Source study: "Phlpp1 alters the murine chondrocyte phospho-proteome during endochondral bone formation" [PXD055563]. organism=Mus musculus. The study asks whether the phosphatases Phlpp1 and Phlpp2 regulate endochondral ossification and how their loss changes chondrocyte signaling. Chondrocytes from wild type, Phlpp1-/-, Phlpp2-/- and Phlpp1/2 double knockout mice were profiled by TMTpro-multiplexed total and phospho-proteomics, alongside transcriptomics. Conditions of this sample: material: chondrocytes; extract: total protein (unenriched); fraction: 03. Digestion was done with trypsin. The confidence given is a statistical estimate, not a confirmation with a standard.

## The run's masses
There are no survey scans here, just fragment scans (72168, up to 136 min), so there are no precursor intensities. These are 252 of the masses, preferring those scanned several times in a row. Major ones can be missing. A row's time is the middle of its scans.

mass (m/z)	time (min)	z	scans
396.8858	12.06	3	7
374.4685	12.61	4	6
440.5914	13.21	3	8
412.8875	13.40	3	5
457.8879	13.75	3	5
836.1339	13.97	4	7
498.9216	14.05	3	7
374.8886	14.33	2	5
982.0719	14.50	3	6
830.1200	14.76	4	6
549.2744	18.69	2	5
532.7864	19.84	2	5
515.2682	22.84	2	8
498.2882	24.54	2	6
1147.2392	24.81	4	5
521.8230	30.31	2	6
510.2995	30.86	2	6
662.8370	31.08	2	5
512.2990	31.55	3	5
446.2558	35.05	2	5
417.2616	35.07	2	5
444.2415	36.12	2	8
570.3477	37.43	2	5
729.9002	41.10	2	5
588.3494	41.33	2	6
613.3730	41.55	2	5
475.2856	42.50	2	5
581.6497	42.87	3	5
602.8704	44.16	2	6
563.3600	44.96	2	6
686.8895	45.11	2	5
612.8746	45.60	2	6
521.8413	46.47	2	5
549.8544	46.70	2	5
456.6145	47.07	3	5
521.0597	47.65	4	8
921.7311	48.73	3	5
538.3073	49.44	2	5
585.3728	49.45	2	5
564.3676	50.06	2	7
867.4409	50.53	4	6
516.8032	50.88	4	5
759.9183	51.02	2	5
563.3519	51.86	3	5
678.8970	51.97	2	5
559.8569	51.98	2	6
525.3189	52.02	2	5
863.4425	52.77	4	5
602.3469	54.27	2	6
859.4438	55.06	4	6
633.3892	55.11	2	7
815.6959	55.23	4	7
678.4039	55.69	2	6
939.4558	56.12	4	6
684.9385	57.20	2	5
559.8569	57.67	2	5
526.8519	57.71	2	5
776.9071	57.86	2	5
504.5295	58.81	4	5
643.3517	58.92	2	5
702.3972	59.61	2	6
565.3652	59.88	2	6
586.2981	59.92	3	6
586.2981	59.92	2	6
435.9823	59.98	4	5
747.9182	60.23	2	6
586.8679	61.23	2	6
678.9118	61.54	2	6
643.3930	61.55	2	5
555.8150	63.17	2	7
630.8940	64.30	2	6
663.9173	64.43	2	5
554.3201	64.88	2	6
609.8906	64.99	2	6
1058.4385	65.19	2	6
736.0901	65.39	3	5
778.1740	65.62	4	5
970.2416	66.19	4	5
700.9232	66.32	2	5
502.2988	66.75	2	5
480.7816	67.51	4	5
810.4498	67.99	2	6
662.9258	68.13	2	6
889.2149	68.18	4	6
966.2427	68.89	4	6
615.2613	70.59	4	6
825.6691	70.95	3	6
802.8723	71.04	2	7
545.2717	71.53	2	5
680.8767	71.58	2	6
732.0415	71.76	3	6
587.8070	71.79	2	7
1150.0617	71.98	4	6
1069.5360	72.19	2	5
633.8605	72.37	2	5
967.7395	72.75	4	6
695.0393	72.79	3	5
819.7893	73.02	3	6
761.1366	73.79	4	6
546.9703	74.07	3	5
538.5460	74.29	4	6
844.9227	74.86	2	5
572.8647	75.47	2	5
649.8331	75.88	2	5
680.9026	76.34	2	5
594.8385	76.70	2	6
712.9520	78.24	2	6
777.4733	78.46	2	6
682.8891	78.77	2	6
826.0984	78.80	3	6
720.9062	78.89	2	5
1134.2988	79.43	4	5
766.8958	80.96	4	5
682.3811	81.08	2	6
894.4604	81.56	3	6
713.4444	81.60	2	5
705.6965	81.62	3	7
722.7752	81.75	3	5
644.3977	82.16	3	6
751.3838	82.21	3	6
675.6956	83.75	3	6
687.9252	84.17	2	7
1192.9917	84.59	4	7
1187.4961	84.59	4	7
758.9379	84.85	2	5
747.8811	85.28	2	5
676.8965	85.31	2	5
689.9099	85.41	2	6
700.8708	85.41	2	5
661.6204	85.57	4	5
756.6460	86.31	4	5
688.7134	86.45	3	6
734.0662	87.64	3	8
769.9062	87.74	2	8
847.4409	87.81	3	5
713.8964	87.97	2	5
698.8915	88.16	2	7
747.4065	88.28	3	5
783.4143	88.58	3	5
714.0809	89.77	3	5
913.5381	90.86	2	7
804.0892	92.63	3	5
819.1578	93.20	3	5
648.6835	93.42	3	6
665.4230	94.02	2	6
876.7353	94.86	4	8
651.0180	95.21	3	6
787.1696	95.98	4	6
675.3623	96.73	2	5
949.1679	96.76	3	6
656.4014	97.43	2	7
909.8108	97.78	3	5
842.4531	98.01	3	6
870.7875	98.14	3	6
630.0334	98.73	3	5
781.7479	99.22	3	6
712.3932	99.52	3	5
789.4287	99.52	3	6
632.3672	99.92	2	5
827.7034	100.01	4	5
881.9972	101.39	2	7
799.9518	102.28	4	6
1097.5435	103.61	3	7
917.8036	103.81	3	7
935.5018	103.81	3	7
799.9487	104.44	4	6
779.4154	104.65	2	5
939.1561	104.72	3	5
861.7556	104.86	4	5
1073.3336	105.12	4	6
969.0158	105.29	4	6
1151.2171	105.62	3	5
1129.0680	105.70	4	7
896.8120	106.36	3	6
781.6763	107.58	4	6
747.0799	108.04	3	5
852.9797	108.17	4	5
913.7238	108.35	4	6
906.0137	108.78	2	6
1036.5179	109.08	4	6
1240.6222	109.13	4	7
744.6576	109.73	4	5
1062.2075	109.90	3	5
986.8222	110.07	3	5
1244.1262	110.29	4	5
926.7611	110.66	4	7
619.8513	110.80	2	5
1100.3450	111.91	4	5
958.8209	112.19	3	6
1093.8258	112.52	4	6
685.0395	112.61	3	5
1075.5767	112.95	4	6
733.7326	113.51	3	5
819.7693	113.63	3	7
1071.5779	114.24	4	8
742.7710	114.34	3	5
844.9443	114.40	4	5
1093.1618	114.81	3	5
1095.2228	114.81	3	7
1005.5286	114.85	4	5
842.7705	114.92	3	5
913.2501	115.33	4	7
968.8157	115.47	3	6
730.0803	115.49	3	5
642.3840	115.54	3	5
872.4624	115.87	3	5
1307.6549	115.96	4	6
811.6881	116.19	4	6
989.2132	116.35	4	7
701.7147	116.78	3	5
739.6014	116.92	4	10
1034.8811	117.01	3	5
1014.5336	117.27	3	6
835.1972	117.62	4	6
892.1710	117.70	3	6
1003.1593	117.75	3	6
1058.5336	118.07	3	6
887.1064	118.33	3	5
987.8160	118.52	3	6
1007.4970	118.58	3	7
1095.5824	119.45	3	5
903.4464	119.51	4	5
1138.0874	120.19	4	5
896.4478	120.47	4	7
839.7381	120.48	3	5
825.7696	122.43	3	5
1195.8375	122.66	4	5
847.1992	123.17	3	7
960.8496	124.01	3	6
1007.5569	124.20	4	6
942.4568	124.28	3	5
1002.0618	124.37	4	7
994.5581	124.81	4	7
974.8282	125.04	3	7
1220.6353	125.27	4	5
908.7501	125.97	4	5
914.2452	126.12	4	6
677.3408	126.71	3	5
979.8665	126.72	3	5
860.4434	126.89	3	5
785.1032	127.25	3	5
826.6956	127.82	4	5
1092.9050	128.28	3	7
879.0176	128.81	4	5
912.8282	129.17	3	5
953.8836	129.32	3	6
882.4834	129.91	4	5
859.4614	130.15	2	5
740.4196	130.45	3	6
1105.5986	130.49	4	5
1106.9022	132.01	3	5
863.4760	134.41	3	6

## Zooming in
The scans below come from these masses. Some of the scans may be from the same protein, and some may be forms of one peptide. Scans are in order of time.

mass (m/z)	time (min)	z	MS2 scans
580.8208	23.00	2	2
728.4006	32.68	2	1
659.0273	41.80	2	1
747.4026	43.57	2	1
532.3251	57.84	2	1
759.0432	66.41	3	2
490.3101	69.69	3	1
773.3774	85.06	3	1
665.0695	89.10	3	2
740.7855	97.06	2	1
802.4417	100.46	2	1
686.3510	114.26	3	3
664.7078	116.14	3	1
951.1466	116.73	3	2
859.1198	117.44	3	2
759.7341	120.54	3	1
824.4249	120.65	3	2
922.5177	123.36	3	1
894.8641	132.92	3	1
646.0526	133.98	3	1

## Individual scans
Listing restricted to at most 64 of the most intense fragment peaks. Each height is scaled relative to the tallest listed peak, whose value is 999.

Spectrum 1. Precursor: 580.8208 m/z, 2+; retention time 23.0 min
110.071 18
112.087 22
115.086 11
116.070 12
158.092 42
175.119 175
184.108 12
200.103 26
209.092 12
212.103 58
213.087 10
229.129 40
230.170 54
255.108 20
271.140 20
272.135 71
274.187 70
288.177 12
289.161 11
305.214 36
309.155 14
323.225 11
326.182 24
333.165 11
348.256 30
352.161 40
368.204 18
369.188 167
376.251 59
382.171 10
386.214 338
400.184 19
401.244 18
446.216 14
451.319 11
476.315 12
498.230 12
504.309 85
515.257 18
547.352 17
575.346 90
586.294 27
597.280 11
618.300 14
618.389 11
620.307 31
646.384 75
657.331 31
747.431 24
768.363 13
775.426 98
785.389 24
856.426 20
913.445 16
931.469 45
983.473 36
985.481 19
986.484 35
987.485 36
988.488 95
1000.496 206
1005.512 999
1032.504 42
Peak identities:
y1 +R	175.119
y2 +N	289.161
y3 +P	386.214
y4 +E	515.257
y5 +A	586.294
y6 +A	657.331
y7 +Q	785.389
b1 +[TMTpro]-A	376.251
b2 +Q	504.309
b3 +A	575.346
b4 +A	646.384
b5 +E	775.426
y1-NH3	158.092
y2-NH3	272.135
y3-H2O	368.204
y3-NH3	369.188
y4-NH3	498.230
y7-NH3	768.363
a1	348.256
a2	476.315
a3	547.352
a4	618.389
a5	747.431
internal-QAA	271.140
internal-QAAE	400.184
immonium R-NH3	112.087
intact tag	305.214
Call: [TMTpro]-AQAAEPNR
Reliability: 99%

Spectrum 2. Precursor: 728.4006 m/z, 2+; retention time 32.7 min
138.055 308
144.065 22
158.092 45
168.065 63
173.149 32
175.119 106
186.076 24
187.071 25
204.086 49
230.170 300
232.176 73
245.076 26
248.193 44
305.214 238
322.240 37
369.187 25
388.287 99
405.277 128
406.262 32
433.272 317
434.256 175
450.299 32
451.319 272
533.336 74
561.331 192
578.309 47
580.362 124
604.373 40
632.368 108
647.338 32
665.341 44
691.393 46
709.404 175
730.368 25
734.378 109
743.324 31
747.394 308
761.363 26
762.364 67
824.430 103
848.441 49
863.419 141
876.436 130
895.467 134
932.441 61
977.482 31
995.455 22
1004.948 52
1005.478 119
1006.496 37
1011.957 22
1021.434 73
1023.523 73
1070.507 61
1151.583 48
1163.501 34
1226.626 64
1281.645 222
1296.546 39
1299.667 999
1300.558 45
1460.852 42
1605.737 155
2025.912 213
Peak identities:
y1 +K[TMTpro]	451.319
y2 +E	580.362
y3 +E	709.404
y4 +D	824.430
y5 +A	895.467
y6 +Q	1023.523
b1 +[TMTpro]-Q	433.272
b2 +Q	561.331
b3 +A	632.368
b4 +D	747.394
b5 +E	876.436
b6 +E	1005.478
y3-H2O	691.393
y6-NH3	1006.496
b4-NH3	730.368
a1	405.277
a2	533.336
a3	604.373
a5	848.441
a6	977.482
intact tag	305.214
Call: [TMTpro]-QQADEEK[TMTpro]
Reliability: 99%

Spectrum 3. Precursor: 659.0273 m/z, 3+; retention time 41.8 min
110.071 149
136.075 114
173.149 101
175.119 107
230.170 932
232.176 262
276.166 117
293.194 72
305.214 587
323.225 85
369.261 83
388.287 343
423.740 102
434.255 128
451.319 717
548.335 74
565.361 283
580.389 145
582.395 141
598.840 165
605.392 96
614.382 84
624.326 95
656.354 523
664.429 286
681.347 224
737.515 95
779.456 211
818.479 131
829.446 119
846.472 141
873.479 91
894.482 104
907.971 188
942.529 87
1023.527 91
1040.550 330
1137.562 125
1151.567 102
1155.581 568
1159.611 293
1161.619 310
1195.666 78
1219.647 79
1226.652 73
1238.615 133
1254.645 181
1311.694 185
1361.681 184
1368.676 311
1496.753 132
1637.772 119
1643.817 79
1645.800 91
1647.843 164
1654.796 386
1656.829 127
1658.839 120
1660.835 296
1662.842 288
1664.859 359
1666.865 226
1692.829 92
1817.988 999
Peak identities:
y1 +K[TMTpro]	451.319
y2 +Y	614.382
b4	846.472
b4²⁺	423.740
b7²⁺ +IC[Carbamidomethyl]Q	624.326
b8 +N	1361.681
b8²⁺	681.347
y8-H2O	1368.676
b4-NH3	829.446
b5-NH3	942.529
a4	818.479
immonium Y	136.075
intact tag	305.214
Call: [TMTpro]-QRQEIC[Carbamidomethyl]QNYK[TMTpro]
Reliability: 90%
Likely co-fragmented peptide: [TMTpro]-K[TMTpro]TNEDDVNK[TMTpro], 3+, precursor 659.05. Ions: y2 565.361, y3 664.429, y4 779.456, y5 894.482, y6 1023.527, y7 1137.562, y8 1238.615, b6 1311.694

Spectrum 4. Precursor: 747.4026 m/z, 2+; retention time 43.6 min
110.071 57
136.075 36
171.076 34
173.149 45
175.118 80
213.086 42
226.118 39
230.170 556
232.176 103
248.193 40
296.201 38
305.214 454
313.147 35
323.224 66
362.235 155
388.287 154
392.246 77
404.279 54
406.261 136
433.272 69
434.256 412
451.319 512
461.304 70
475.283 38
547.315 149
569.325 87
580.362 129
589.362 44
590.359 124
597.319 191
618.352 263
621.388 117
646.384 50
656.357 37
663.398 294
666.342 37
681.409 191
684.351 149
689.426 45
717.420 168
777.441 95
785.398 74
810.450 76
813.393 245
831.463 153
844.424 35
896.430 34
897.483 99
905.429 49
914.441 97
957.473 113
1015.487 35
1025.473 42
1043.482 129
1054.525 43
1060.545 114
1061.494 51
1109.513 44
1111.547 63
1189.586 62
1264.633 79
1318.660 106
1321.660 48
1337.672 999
Peak identities:
y1 +K[TMTpro]	451.319
y2 +E	580.362
y3 +T	681.409
y4 +E	810.450
y5 +S	897.483
y6 +Y	1060.545
b1 +[TMTpro]-E	434.256
b2 +Y	597.319
b3 +S	684.351
b4 +E	813.393
b5 +T	914.441
b6 +E	1043.482
y3-H2O	663.398
b3-H2O	666.342
b5-H2O	896.430
b6-H2O	1025.473
a1	406.261
a2	569.325
a3	656.357
a4	785.398
a6	1015.487
immonium Y	136.075
intact tag	305.214
Call: [TMTpro]-EYSETEK[TMTpro]
Reliability: 99%

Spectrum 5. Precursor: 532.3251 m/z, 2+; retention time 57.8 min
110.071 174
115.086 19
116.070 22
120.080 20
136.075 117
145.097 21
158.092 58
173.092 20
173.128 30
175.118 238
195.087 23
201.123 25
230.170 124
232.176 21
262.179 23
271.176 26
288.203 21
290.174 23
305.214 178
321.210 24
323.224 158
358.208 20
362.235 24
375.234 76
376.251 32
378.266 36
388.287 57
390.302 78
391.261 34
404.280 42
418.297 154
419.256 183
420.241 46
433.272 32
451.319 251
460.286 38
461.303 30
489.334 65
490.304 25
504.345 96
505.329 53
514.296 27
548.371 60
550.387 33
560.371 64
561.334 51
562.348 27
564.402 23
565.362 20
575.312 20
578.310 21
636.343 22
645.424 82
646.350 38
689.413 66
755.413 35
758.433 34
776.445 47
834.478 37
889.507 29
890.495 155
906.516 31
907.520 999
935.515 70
Peak identities:
y1 +R	175.118
y2 +L	288.203
y3 +S	375.234
y5 +AE	575.312
y6 +A	646.350
b1 +[TMTpro]-L	418.297
b2 +A	489.334
b3 +A	560.371
b4 +E	689.413
b5 +S	776.445
y1-NH3	158.092
y2-NH3	271.176
y3-NH3	358.208
b5-H2O	758.433
a1	390.302
intact tag	305.214
Call: [TMTpro]-LAAESLR
Reliability: 95%

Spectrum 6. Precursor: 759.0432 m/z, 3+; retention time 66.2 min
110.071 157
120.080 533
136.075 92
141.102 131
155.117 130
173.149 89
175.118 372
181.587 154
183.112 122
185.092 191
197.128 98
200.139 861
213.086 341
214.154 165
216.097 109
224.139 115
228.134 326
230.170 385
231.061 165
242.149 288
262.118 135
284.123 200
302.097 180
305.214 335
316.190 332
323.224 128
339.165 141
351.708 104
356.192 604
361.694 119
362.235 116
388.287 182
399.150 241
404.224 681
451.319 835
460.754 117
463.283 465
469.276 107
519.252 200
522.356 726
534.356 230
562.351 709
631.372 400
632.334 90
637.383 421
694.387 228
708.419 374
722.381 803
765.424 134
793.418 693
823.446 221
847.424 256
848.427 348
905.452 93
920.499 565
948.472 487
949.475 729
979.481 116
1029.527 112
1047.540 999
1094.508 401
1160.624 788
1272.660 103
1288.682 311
Peak identities:
y1 +K[TMTpro]	451.319
y2 +A	522.356
y3 +D	637.383
y4 +A	708.419
y5 +D	823.446
y6 +P	920.499
y6²⁺	460.754
b1 +[TMTpro]-G	362.235
b2 +T	463.283
b3 +V	562.351
b4 +C[Carbamidomethyl]	722.381
b5 +A	793.418
b7 +AN[Deamidated]	979.481
b8 +D	1094.508
a3	534.356
a4	694.387
a5	765.424
internal-PDA	284.123
internal-AN[Deamidated]D	302.097
internal-PDAD	399.150
immonium F	120.080
intact tag	305.214
Call: [TMTpro]-GTVC[Carbamidomethyl]AAN[Deamidated]DFNPDADAK[TMTpro]
Reliability: 98%

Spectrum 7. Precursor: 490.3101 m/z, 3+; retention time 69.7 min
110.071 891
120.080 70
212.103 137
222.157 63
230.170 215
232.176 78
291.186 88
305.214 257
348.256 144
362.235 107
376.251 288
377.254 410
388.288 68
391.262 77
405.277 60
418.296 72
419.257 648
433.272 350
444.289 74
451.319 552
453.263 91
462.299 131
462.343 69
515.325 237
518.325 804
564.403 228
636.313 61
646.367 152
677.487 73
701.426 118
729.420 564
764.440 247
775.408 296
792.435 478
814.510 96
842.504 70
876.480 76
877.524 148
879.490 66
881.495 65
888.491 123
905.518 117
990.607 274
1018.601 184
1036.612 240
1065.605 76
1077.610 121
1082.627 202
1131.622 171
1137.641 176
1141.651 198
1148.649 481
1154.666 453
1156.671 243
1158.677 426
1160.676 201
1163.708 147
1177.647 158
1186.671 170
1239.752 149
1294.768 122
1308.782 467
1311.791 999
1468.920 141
Peak identities:
y1 +K[TMTpro]	451.319
y2 +L	564.403
y3 +I	677.487
b4	792.435
b5 +I	905.518
b5²⁺	453.263
b6 +L	1018.601
b2-NH3	515.325
b3-NH3	646.367
b4-NH3	775.408
b5-NH3	888.491
a4	764.440
a5	877.524
a6	990.607
p	1468.920
intact tag	305.214
Call: [TMTpro]-RAMEILK[TMTpro]
Reliability: 75%
Other candidates: [TMTpro]-RAMELLK[TMTpro] [10%]; other [15%]

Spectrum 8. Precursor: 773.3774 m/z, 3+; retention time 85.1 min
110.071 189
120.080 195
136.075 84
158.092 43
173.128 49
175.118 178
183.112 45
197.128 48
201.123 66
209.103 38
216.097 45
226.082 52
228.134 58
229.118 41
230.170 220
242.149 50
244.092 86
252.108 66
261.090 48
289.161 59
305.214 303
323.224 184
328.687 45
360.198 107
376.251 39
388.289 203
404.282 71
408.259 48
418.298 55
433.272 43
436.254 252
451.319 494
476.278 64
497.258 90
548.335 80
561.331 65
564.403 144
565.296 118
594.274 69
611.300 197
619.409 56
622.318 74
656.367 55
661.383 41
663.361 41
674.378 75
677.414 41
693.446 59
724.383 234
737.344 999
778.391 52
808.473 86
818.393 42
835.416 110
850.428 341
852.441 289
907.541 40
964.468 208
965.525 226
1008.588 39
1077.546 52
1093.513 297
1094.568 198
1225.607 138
Peak identities:
y1 +R	175.118
y2 +N	289.161
y3 +A	360.198
y4 +H	497.258
y5 +N	611.300
y6 +L	724.383
y7 +Q	852.441
y8 +I	965.525
y9 +E	1094.568
y10 +M	1225.607
b1 +[TMTpro]-M	436.254
b2 +E	565.296
b3 +G	622.318
b4 +D	737.344
b5 +L	850.428
b6 +N	964.468
b7 +E	1093.513
y1-NH3	158.092
y5-NH3	594.274
y7-NH3	835.416
y9-NH3	1077.546
a1	408.259
internal-DL-CO	201.123
internal-HA	209.103
internal-NE-CO	216.097
internal-NE-H2O	226.082
internal-LN	228.134
internal-DL	229.118
internal-IQ	242.149
internal-NE	244.092
internal-NH	252.108
internal-EM	261.090
immonium H	110.071
intact tag	305.214
Call: [TMTpro]-MEGDLNEMEIQLNHANR
Reliability: 99%

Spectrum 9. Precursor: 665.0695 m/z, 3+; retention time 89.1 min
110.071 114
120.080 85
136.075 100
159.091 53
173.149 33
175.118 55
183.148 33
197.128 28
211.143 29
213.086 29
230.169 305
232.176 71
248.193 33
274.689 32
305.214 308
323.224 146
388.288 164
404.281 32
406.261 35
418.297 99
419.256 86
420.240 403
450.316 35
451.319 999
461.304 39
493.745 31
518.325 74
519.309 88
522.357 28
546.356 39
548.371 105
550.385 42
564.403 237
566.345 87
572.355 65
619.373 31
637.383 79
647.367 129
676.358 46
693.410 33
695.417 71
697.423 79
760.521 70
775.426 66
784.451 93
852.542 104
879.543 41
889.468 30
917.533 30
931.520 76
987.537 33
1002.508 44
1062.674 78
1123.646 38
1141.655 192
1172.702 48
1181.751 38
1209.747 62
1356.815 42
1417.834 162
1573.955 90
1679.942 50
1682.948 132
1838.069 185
Peak identities:
y1 +K[TMTpro]	451.319
y2 +D	566.345
y3 +A	637.383
y4 +F	784.451
y5 +F	931.520
y7 +PL	1141.655
y8 +K[TMTpro]	1573.955
b1 +[TMTpro]-N[Deamidated]	420.240
b2 +K[TMTpro]	852.542
b4 +PL	1062.674
b5 +F	1209.747
b6 +F	1356.815
y3-H2O	619.373
y7-H2O	1123.646
a5	1181.751
immonium F	120.080
intact tag	305.214
Call: [TMTpro]-N[Deamidated]K[TMTpro]PLFFADK[TMTpro]
Reliability: 99%

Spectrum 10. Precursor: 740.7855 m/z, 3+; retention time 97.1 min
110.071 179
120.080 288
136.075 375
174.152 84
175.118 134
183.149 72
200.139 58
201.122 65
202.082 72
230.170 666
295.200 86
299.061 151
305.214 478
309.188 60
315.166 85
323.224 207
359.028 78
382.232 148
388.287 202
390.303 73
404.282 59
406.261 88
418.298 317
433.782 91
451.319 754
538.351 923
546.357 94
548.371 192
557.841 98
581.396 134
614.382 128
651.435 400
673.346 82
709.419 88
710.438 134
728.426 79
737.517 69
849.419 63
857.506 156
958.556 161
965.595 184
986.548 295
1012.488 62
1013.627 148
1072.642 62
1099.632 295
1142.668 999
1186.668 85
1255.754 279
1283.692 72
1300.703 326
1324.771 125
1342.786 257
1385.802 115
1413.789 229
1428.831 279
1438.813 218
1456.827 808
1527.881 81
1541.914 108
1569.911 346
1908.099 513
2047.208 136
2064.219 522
Peak identities:
y1 +K[TMTpro]	451.319
y2 +S	538.351
y3 +I	651.435
y6 +SNL	965.595
b1 +[TMTpro]-K[TMTpro]	737.517
b2²⁺ +E	433.782
b3 +F	1013.627
b4 +E	1142.668
b5 +I	1255.754
b6 +S	1342.786
b7 +N	1456.827
b8 +L	1569.911
b6-H2O	1324.771
b7-H2O	1438.813
a7	1428.831
a8	1541.914
internal-IS	201.122
internal-SN	202.082
internal-ISN	315.166
immonium F	120.080
intact tag	305.214
Call: [TMTpro]-K[TMTpro]EFEISNLISK[TMTpro]
Reliability: 99%

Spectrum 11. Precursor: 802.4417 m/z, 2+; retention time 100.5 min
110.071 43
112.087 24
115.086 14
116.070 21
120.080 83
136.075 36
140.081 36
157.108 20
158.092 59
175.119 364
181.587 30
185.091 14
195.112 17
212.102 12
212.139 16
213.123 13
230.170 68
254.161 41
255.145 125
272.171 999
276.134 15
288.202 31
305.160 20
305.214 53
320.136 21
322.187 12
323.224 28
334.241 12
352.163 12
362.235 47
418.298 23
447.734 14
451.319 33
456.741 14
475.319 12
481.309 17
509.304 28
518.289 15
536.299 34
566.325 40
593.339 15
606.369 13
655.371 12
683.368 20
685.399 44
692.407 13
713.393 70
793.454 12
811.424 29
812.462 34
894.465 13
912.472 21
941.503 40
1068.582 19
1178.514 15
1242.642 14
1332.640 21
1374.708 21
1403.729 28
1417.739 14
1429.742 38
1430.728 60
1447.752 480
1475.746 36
Peak identities:
y1 +R	175.119
y2 +F	322.187
y5 +SAL	593.339
y6 +V	692.407
y7 +T	793.454
y9 +FQ	1068.582
y11 +SS	1242.642
b1 +[TMTpro]-G	362.235
b3 +SS	536.299
b4 +F	683.368
b5 +Q	811.424
b6 +T	912.472
y1-H2O	157.108
y1-NH3	158.092
y2-NH3	305.160
b3-H2O	518.289
b6-H2O	894.465
a1	334.241
a4	655.371
immonium R-NH3	112.087
immonium F	120.080
intact tag	305.214
Call: [TMTpro]-GSSFQTVSALFR
Reliability: 99%

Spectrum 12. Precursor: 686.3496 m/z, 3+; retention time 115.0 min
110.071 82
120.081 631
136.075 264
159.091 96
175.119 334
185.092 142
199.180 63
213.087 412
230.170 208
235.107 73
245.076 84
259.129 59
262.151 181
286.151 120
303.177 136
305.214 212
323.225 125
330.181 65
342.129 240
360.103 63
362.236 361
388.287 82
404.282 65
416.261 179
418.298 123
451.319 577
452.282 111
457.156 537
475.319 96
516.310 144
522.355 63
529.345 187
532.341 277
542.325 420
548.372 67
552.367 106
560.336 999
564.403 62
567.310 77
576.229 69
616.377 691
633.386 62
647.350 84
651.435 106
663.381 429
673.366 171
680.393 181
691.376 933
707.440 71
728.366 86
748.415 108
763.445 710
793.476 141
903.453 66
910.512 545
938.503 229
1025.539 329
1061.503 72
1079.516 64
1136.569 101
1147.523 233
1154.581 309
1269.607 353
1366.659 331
Peak identities:
y1 +R	175.119
y2 +Q	303.177
y3 +I	416.261
y4 +L	529.345
y5 +S	616.377
y6 +F	763.445
y7 +F	910.512
y8 +D	1025.539
y9 +E	1154.581
y10 +D	1269.607
y11 +P	1366.659
b1 +[TMTpro]-G	362.236
b3 +PT	560.336
b4 +M	691.376
b6 +PD	903.453
b8 +ED	1147.523
y2-NH3	286.151
y9-H2O	1136.569
b3-H2O	542.325
b4-H2O	673.366
a3	532.341
a4	663.381
internal-PD-CO	185.092
internal-PD	213.087
internal-FS	235.107
internal-DE	245.076
internal-PDE	342.129
internal-DED	360.103
internal-PDED	457.156
immonium F	120.081
intact tag	305.214
Call: [TMTpro]-GPTMPDEDFFSLIQR
Reliability: 99%

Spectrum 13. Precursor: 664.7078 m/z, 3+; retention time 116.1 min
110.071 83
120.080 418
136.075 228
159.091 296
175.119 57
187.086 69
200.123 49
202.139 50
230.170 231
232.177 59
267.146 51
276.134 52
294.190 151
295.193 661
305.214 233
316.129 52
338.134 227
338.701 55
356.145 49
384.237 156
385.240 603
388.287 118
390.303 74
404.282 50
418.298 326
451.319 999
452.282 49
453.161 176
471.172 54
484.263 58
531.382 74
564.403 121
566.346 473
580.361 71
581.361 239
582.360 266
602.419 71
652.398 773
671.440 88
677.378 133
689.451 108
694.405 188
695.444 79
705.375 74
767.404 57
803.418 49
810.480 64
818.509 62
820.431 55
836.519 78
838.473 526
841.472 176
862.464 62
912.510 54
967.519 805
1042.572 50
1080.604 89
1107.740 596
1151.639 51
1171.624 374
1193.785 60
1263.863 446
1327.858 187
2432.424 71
Peak identities:
y1 +K[TMTpro]	451.319
y2 +D	566.346
y3 +Q	694.405
y4 +F	841.472
y5 +A	912.510
b1 +[TMTpro]-L	418.298
b2 +Y	581.361
b3 +A	652.398
b4 +W	838.473
b5 +E	967.519
b6 +L	1080.604
b7 +A	1151.639
y3-NH3	677.378
y3-H2O²⁺	338.701
a1	390.303
a4	810.480
internal-FQ	276.134
internal-WE	316.129
immonium F	120.080
immonium Y	136.075
immonium W	159.091
intact tag	305.214
Call: [TMTpro]-LYAWELAFQDK[TMTpro]
Reliability: 99%
Likely co-fragmented peptide: [TMTpro]-LLASFIPTTYEK[TMTpro], 3+, precursor 664.40. Ions: b2 531.382, y2 580.361, b3 602.419, b4 689.451, b5 836.519, y6 1042.572

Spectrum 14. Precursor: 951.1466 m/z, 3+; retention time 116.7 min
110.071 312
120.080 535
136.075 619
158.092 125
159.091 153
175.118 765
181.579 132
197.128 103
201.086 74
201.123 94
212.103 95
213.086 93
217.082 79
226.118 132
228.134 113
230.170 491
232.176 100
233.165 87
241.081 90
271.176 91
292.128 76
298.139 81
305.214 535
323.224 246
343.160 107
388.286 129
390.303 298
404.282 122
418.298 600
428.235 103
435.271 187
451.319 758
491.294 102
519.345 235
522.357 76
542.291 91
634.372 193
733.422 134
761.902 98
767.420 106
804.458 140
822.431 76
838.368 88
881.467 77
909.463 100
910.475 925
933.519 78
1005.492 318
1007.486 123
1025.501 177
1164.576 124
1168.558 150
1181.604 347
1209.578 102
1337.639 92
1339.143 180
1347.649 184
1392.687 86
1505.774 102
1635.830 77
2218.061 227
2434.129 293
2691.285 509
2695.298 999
Peak identities:
y1 +R	175.118
y3 +FL	435.271
y8	910.475
y9 +D	1025.501
y10 +R	1181.604
y13²⁺ +LLD	761.902
y19	2218.061
y21 +SE	2434.129
b1 +[TMTpro]-I	418.298
b3 +SE	634.372
b5 +MG	822.431
b6 +S	909.463
y1-NH3	158.092
y2-NH3	271.176
y9-H2O	1007.486
y10-NH3	1164.576
y12-NH3	1392.687
y13-NH3	1505.774
a1	390.303
a6	881.467
internal-AE	201.086
internal-SE	217.082
internal-YQ	292.128
immonium F	120.080
immonium Y	136.075
intact tag	305.214
Call: [TMTpro]-ISEMGSYQELLDRDGAFAEFLR
Reliability: 90%

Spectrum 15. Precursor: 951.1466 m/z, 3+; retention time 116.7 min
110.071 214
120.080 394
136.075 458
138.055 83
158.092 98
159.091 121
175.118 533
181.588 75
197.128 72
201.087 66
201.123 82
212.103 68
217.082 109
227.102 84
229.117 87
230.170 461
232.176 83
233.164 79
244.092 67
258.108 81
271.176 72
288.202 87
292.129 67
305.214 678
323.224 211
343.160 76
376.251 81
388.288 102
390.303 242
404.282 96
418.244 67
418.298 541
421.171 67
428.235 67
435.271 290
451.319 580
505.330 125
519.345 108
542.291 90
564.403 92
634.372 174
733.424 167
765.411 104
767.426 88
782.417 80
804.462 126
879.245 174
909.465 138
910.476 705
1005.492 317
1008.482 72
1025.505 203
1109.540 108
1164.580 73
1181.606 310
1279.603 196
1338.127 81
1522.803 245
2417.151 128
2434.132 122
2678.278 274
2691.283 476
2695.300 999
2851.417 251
Same precursor as scan 14 and at about the same time. The peaks in common include that scan's b3, b6, y1, y3, y8, y9, y10 and y21.
Peak identities:
y1 +R	175.118
y2 +L	288.202
y3 +F	435.271
y6 +FAE	782.417
y8 +GA	910.476
y9 +D	1025.505
y10 +R	1181.606
y13 +LLD	1522.803
y19²⁺	1109.540
y21 +SE	2434.132
b1 +[TMTpro]-I	418.298
b2 +S	505.330
b3 +E	634.372
b4 +M	765.411
b6 +GS	909.465
b19	2417.151
y1-NH3	158.092
y2-NH3	271.176
y3-NH3	418.244
y9-NH3	1008.482
y10-NH3	1164.580
y11-NH3	1279.603
a1	390.303
p	2851.417
internal-AE	201.087
internal-LD-CO	201.123
internal-SE	217.082
internal-LD	229.117
internal-DGA	244.092
internal-QE	258.108
internal-YQ	292.129
internal-YQE	421.171
immonium F	120.080
immonium Y	136.075
intact tag	305.214
Call: [TMTpro]-ISEMGSYQELLDRDGAFAEFLR
Reliability: 99%

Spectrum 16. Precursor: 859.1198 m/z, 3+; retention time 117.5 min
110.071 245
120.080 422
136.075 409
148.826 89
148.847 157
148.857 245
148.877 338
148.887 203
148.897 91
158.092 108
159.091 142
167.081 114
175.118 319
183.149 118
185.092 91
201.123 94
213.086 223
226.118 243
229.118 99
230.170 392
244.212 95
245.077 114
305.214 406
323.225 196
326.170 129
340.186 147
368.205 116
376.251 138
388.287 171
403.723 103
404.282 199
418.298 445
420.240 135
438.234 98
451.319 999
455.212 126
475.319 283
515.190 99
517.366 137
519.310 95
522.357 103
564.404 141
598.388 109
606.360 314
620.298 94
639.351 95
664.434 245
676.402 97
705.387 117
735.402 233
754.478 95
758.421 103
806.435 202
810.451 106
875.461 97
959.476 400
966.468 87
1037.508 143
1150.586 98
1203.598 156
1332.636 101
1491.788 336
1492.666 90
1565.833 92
Peak identities:
b1 +[TMTpro]-A	376.251
b2 +V	475.319
b3 +M	606.360
b4 +E	735.402
b5 +A	806.435
b6 +C[Carbamidomethyl]	966.468
b7 +A	1037.508
b8 +L	1150.586
intact tag	305.214
Call: [TMTpro]-AVMEAC[Carbamidomethyl]ALLPDLEILPSGDRT
Reliability: 85%
Other candidates: other [15%]

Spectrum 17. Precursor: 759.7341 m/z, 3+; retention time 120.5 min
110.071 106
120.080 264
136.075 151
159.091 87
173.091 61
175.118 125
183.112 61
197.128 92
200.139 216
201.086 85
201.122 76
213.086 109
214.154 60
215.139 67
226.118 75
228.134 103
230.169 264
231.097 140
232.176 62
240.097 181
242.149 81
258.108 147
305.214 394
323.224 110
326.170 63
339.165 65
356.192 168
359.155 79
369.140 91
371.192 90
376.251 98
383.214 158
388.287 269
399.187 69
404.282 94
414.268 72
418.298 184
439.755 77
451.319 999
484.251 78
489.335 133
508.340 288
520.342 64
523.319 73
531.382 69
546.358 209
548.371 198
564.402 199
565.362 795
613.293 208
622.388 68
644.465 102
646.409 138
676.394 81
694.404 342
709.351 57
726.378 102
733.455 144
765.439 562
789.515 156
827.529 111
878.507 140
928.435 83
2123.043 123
Peak identities:
y1 +K[TMTpro]	451.319
y2 +G	508.340
y3 +G	565.362
y4 +E	694.404
y5 +A	765.439
b2 +NL	228.134
b3 +Q	356.192
b4 +Q	484.251
b5 +E	613.293
b6 +I	726.378
b8 +SD	928.435
y4-H2O	676.394
b3-NH3	339.165
b6-NH3	709.351
a2	200.139
internal-AE-CO	173.091
internal-IS-H2O	183.112
internal-LT-H2O	197.128
internal-AE	201.086
internal-IS	201.122
internal-TE-H2O	213.086
internal-LQ-CO	214.154
internal-LT	215.139
internal-TE	231.097
internal-QE-H2O	240.097
internal-LQ	242.149
internal-QE	258.108
internal-TEQ	359.155
internal-QEI	371.192
intact tag	305.214
Call: NLQQEISDLTEQIAEGGK[TMTpro]
Reliability: 99%

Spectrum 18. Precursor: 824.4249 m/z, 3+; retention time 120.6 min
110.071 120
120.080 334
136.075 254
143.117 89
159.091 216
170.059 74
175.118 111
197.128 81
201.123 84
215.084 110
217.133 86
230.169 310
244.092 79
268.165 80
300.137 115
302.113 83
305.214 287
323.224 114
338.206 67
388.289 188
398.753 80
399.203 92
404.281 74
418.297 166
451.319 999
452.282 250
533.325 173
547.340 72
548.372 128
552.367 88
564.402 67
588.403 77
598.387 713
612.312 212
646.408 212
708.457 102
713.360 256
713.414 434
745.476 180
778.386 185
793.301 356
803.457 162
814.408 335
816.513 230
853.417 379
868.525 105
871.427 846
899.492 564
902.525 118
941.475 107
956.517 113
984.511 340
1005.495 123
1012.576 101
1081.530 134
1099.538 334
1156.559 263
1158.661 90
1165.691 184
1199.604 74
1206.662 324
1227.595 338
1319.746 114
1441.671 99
Peak identities:
y1 +K[TMTpro]	451.319
y2 +F	598.387
y3 +D	713.414
y4 +W	899.492
y5 +I	1012.576
b1 +[TMTpro]-F	452.282
b2 +C[Carbamidomethyl]	612.312
b3 +T	713.360
b4 +T	814.408
b5 +G	871.427
b6 +I	984.511
b7 +D	1099.538
b8 +G	1156.559
b9 +A	1227.595
b5-H2O	853.417
b7-H2O	1081.530
b11-H2O	1441.671
a6	956.517
a9	1199.604
internal-DGA	244.092
internal-WD	302.113
immonium F	120.080
immonium W	159.091
intact tag	305.214
Call: [TMTpro]-FC[Carbamidomethyl]TTGIDGAMTIWDFK[TMTpro]
Reliability: 99%

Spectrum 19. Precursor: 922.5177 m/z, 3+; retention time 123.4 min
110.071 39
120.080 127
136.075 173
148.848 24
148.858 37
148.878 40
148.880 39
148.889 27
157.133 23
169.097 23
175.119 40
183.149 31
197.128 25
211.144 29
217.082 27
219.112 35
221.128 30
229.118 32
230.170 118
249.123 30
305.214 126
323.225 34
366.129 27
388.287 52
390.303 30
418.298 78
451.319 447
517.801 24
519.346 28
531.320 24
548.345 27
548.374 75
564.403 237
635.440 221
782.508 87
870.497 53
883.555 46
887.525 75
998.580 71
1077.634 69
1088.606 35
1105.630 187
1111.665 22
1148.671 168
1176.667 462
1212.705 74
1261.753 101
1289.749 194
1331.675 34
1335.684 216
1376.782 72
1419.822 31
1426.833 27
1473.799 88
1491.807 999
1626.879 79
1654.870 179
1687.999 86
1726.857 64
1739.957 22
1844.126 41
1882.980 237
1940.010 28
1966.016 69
Peak identities:
y1 +K[TMTpro]	451.319
y2 +L	564.403
y3 +A	635.440
y4 +F	782.508
y5 +T	883.555
y6 +D	998.580
y7 +L	1111.665
b2 +[TMTpro]-SR	548.345
b5 +PLE	887.525
b6²⁺ +F	517.801
b7 +A	1105.630
b8 +A	1176.667
b9 +I	1289.749
b10 +S	1376.782
b11 +D	1491.807
b12 +Y	1654.870
b14 +LD	1882.980
b2-NH3	531.320
b5-NH3	870.497
b7-NH3	1088.606
b11-H2O	1473.799
b15-H2O	1966.016
a7	1077.634
a8	1148.671
a9	1261.753
a12	1626.879
internal-PL-CO	183.149
internal-PL	211.144
internal-DT	217.082
internal-FA	219.112
internal-TF-CO	221.128
internal-LD	229.118
internal-TF	249.123
internal-SDY	366.129
immonium F	120.080
immonium Y	136.075
intact tag	305.214
Call: [TMTpro]-SRPLEFAAISDYLDTFALK[TMTpro]
Reliability: 99%

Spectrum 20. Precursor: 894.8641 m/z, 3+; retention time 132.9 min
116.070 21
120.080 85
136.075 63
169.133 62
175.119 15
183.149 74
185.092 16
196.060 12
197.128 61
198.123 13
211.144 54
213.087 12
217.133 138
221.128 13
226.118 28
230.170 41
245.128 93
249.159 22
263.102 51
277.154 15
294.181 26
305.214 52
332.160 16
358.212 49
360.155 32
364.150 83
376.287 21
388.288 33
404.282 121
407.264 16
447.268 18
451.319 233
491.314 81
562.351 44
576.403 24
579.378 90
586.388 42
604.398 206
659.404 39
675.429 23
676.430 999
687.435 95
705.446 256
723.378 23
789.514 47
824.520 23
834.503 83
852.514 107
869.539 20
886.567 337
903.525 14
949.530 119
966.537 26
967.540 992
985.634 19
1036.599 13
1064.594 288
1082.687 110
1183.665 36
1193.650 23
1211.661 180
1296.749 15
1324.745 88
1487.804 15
Peak identities:
y1 +K[TMTpro]	451.319
y2 +Q	579.378
y3 +P	676.430
y4 +L	789.514
y5 +P	886.567
y6 +V	985.634
y7 +P	1082.687
b1 +[TMTpro]-V	404.282
b2 +S	491.314
b3 +I	604.398
b4 +T	705.446
b5 +F	852.514
b6 +D	967.540
b7 +P	1064.594
b8 +F	1211.661
b9 +L	1324.745
b10 +Y	1487.804
y2-NH3	562.351
y3-NH3	659.404
y5-NH3	869.539
b3-H2O	586.388
b4-H2O	687.435
b5-H2O	834.503
b6-H2O	949.530
b8-H2O	1193.650
a1	376.287
a3	576.403
a5	824.520
a7	1036.599
a8	1183.665
a9	1296.749
internal-PV-CO	169.133
internal-LP-CO	183.149
internal-DP-CO	185.092
internal-PV	197.128
internal-PQ-CO	198.123
internal-LP	211.144
internal-DP	213.087
internal-PF-CO	217.133
internal-PQ	226.118
internal-PF	245.128
internal-LY-CO	249.159
internal-FD	263.102
internal-LY	277.154
internal-PVP	294.181
internal-PFL	358.212
internal-FDP	360.155
internal-TFD	364.150
internal-LPVP	407.264
immonium F	120.080
immonium Y	136.075
intact tag	305.214
Call: [TMTpro]-VSITFDPFLYLPVPLPQK[TMTpro]
Reliability: 99%

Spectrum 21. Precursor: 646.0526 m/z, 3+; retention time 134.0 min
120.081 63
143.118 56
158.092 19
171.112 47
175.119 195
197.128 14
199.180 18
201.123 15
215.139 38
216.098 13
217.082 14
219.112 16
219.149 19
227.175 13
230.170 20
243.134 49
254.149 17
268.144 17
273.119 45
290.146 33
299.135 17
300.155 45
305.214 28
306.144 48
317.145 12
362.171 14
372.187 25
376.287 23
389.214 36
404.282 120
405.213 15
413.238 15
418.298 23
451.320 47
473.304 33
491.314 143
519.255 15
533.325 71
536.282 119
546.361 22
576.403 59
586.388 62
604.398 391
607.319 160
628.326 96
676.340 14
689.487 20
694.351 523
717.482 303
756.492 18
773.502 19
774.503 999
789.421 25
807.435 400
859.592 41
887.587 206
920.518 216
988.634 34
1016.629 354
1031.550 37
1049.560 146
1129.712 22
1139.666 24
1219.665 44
Peak identities:
y1 +R	175.119
y2 +D	290.146
y3 +V	389.214
y4 +F	536.282
y5 +A	607.319
y6 +S	694.351
y7 +L	807.435
y8 +I	920.518
y9 +E	1049.560
y11 +GL	1219.665
b1 +[TMTpro]-V	404.282
b2 +S	491.314
b3 +L	604.398
b4 +L	717.482
b5 +G	774.503
b6 +L	887.587
b7 +E	1016.629
b8 +I	1129.712
y1-NH3	158.092
y2-NH3	273.119
y3-NH3	372.187
y4-NH3	519.255
y6-H2O	676.340
y7-H2O	789.421
y9-H2O	1031.550
b2-H2O	473.304
b3-H2O	586.388
b5-H2O	756.492
a1	376.287
a3	576.403
a4	689.487
a6	859.592
a7	988.634
internal-LG-CO	143.118
internal-LG	171.112
internal-LL-CO	199.180
internal-SL	201.123
internal-LE-CO	215.139
internal-AF	219.112
internal-LL	227.175
internal-LE	243.134
internal-GLE	300.155
internal-SAF	306.144
internal-FVD	362.171
internal-SAFV	405.213
internal-LGLE	413.238
immonium F	120.081
intact tag	305.214
Call: [TMTpro]-VSLLGLEILSAFVDR
Reliability: 99%

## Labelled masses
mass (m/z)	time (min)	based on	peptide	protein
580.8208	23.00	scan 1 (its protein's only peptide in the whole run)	[TMTpro]-AQAAEPNR	Taf6l (rests on one peptide)
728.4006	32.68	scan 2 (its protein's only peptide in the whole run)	[TMTpro]-QQADEEK[TMTpro]	Cacfd1 (rests on one peptide)
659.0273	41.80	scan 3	[TMTpro]-QRQEIC[Carbamidomethyl]QNYK[TMTpro]	Anxa6
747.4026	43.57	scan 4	[TMTpro]-EYSETEK[TMTpro]	Abcc1
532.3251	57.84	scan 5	[TMTpro]-LAAESLR	Myh8 (or a close relative)
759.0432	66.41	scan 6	[TMTpro]-GTVC[Carbamidomethyl]AAN[Deamidated]DFNPDADAK[TMTpro]	Anxa6
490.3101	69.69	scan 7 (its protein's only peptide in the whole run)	[TMTpro]-RAMEILK[TMTpro] (I or L uncertain)	Ric8a (or a close relative) (rests on one peptide)
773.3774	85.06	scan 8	[TMTpro]-MEGDLNEMEIQLNHANR	Myh8 (or a close relative)
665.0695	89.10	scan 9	[TMTpro]-N[Deamidated]K[TMTpro]PLFFADK[TMTpro]	Anxa6
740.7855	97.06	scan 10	[TMTpro]-K[TMTpro]EFEISNLISK[TMTpro]	Myh8
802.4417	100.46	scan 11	[TMTpro]-GSSFQTVSALFR	Myh8 (or a close relative)
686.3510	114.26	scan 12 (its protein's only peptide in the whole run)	[TMTpro]-GPTMPDEDFFSLIQR	Gpsm1 (rests on one peptide)
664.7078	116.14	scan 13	[TMTpro]-LYAWELAFQDK[TMTpro]	Abcc1
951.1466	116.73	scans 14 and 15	[TMTpro]-ISEMGSYQELLDRDGAFAEFLR	Abcc1
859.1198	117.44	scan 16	[TMTpro]-AVMEAC[Carbamidomethyl]ALLPDLEILPSGDRT	Abcc1
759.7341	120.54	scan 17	NLQQEISDLTEQIAEGGK[TMTpro]	Myh8 (or a close relative)
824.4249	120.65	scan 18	[TMTpro]-FC[Carbamidomethyl]TTGIDGAMTIWDFK[TMTpro]	Arpc1a
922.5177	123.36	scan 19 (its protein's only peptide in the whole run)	[TMTpro]-SRPLEFAAISDYLDTFALK[TMTpro]	Snx30 (rests on one peptide)
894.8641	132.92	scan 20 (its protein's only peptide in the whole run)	[TMTpro]-VSITFDPFLYLPVPLPQK[TMTpro]	Usp19 (rests on one peptide)
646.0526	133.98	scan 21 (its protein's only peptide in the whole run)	[TMTpro]-VSLLGLEILSAFVDR	Clasp2 (or a close relative) (rests on one peptide)

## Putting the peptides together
- Scans 3, 6 and 9: 3 peptides of Annexin A6 (Anxa6, P14824). These scans cover residues 54-63, 355-370 and 599-607 of its 673 residues.
- Scans 4, 13, 14, 15 and 16: 4 peptides of Multidrug resistance-associated protein 1 (Abcc1, O35379). These scans cover residues 518-528, 739-759, 846-867 and 1263-1269 of its 1528 residues.
- Scans 5, 8, 10, 11 and 17: 5 peptides of Myosin-8 (Myh8, P13542). These scans cover residues 644-655, 1086-1096, 1507-1524 and 1621-1644 of its 1937 residues. 4 of the peptides could also come from a close relative.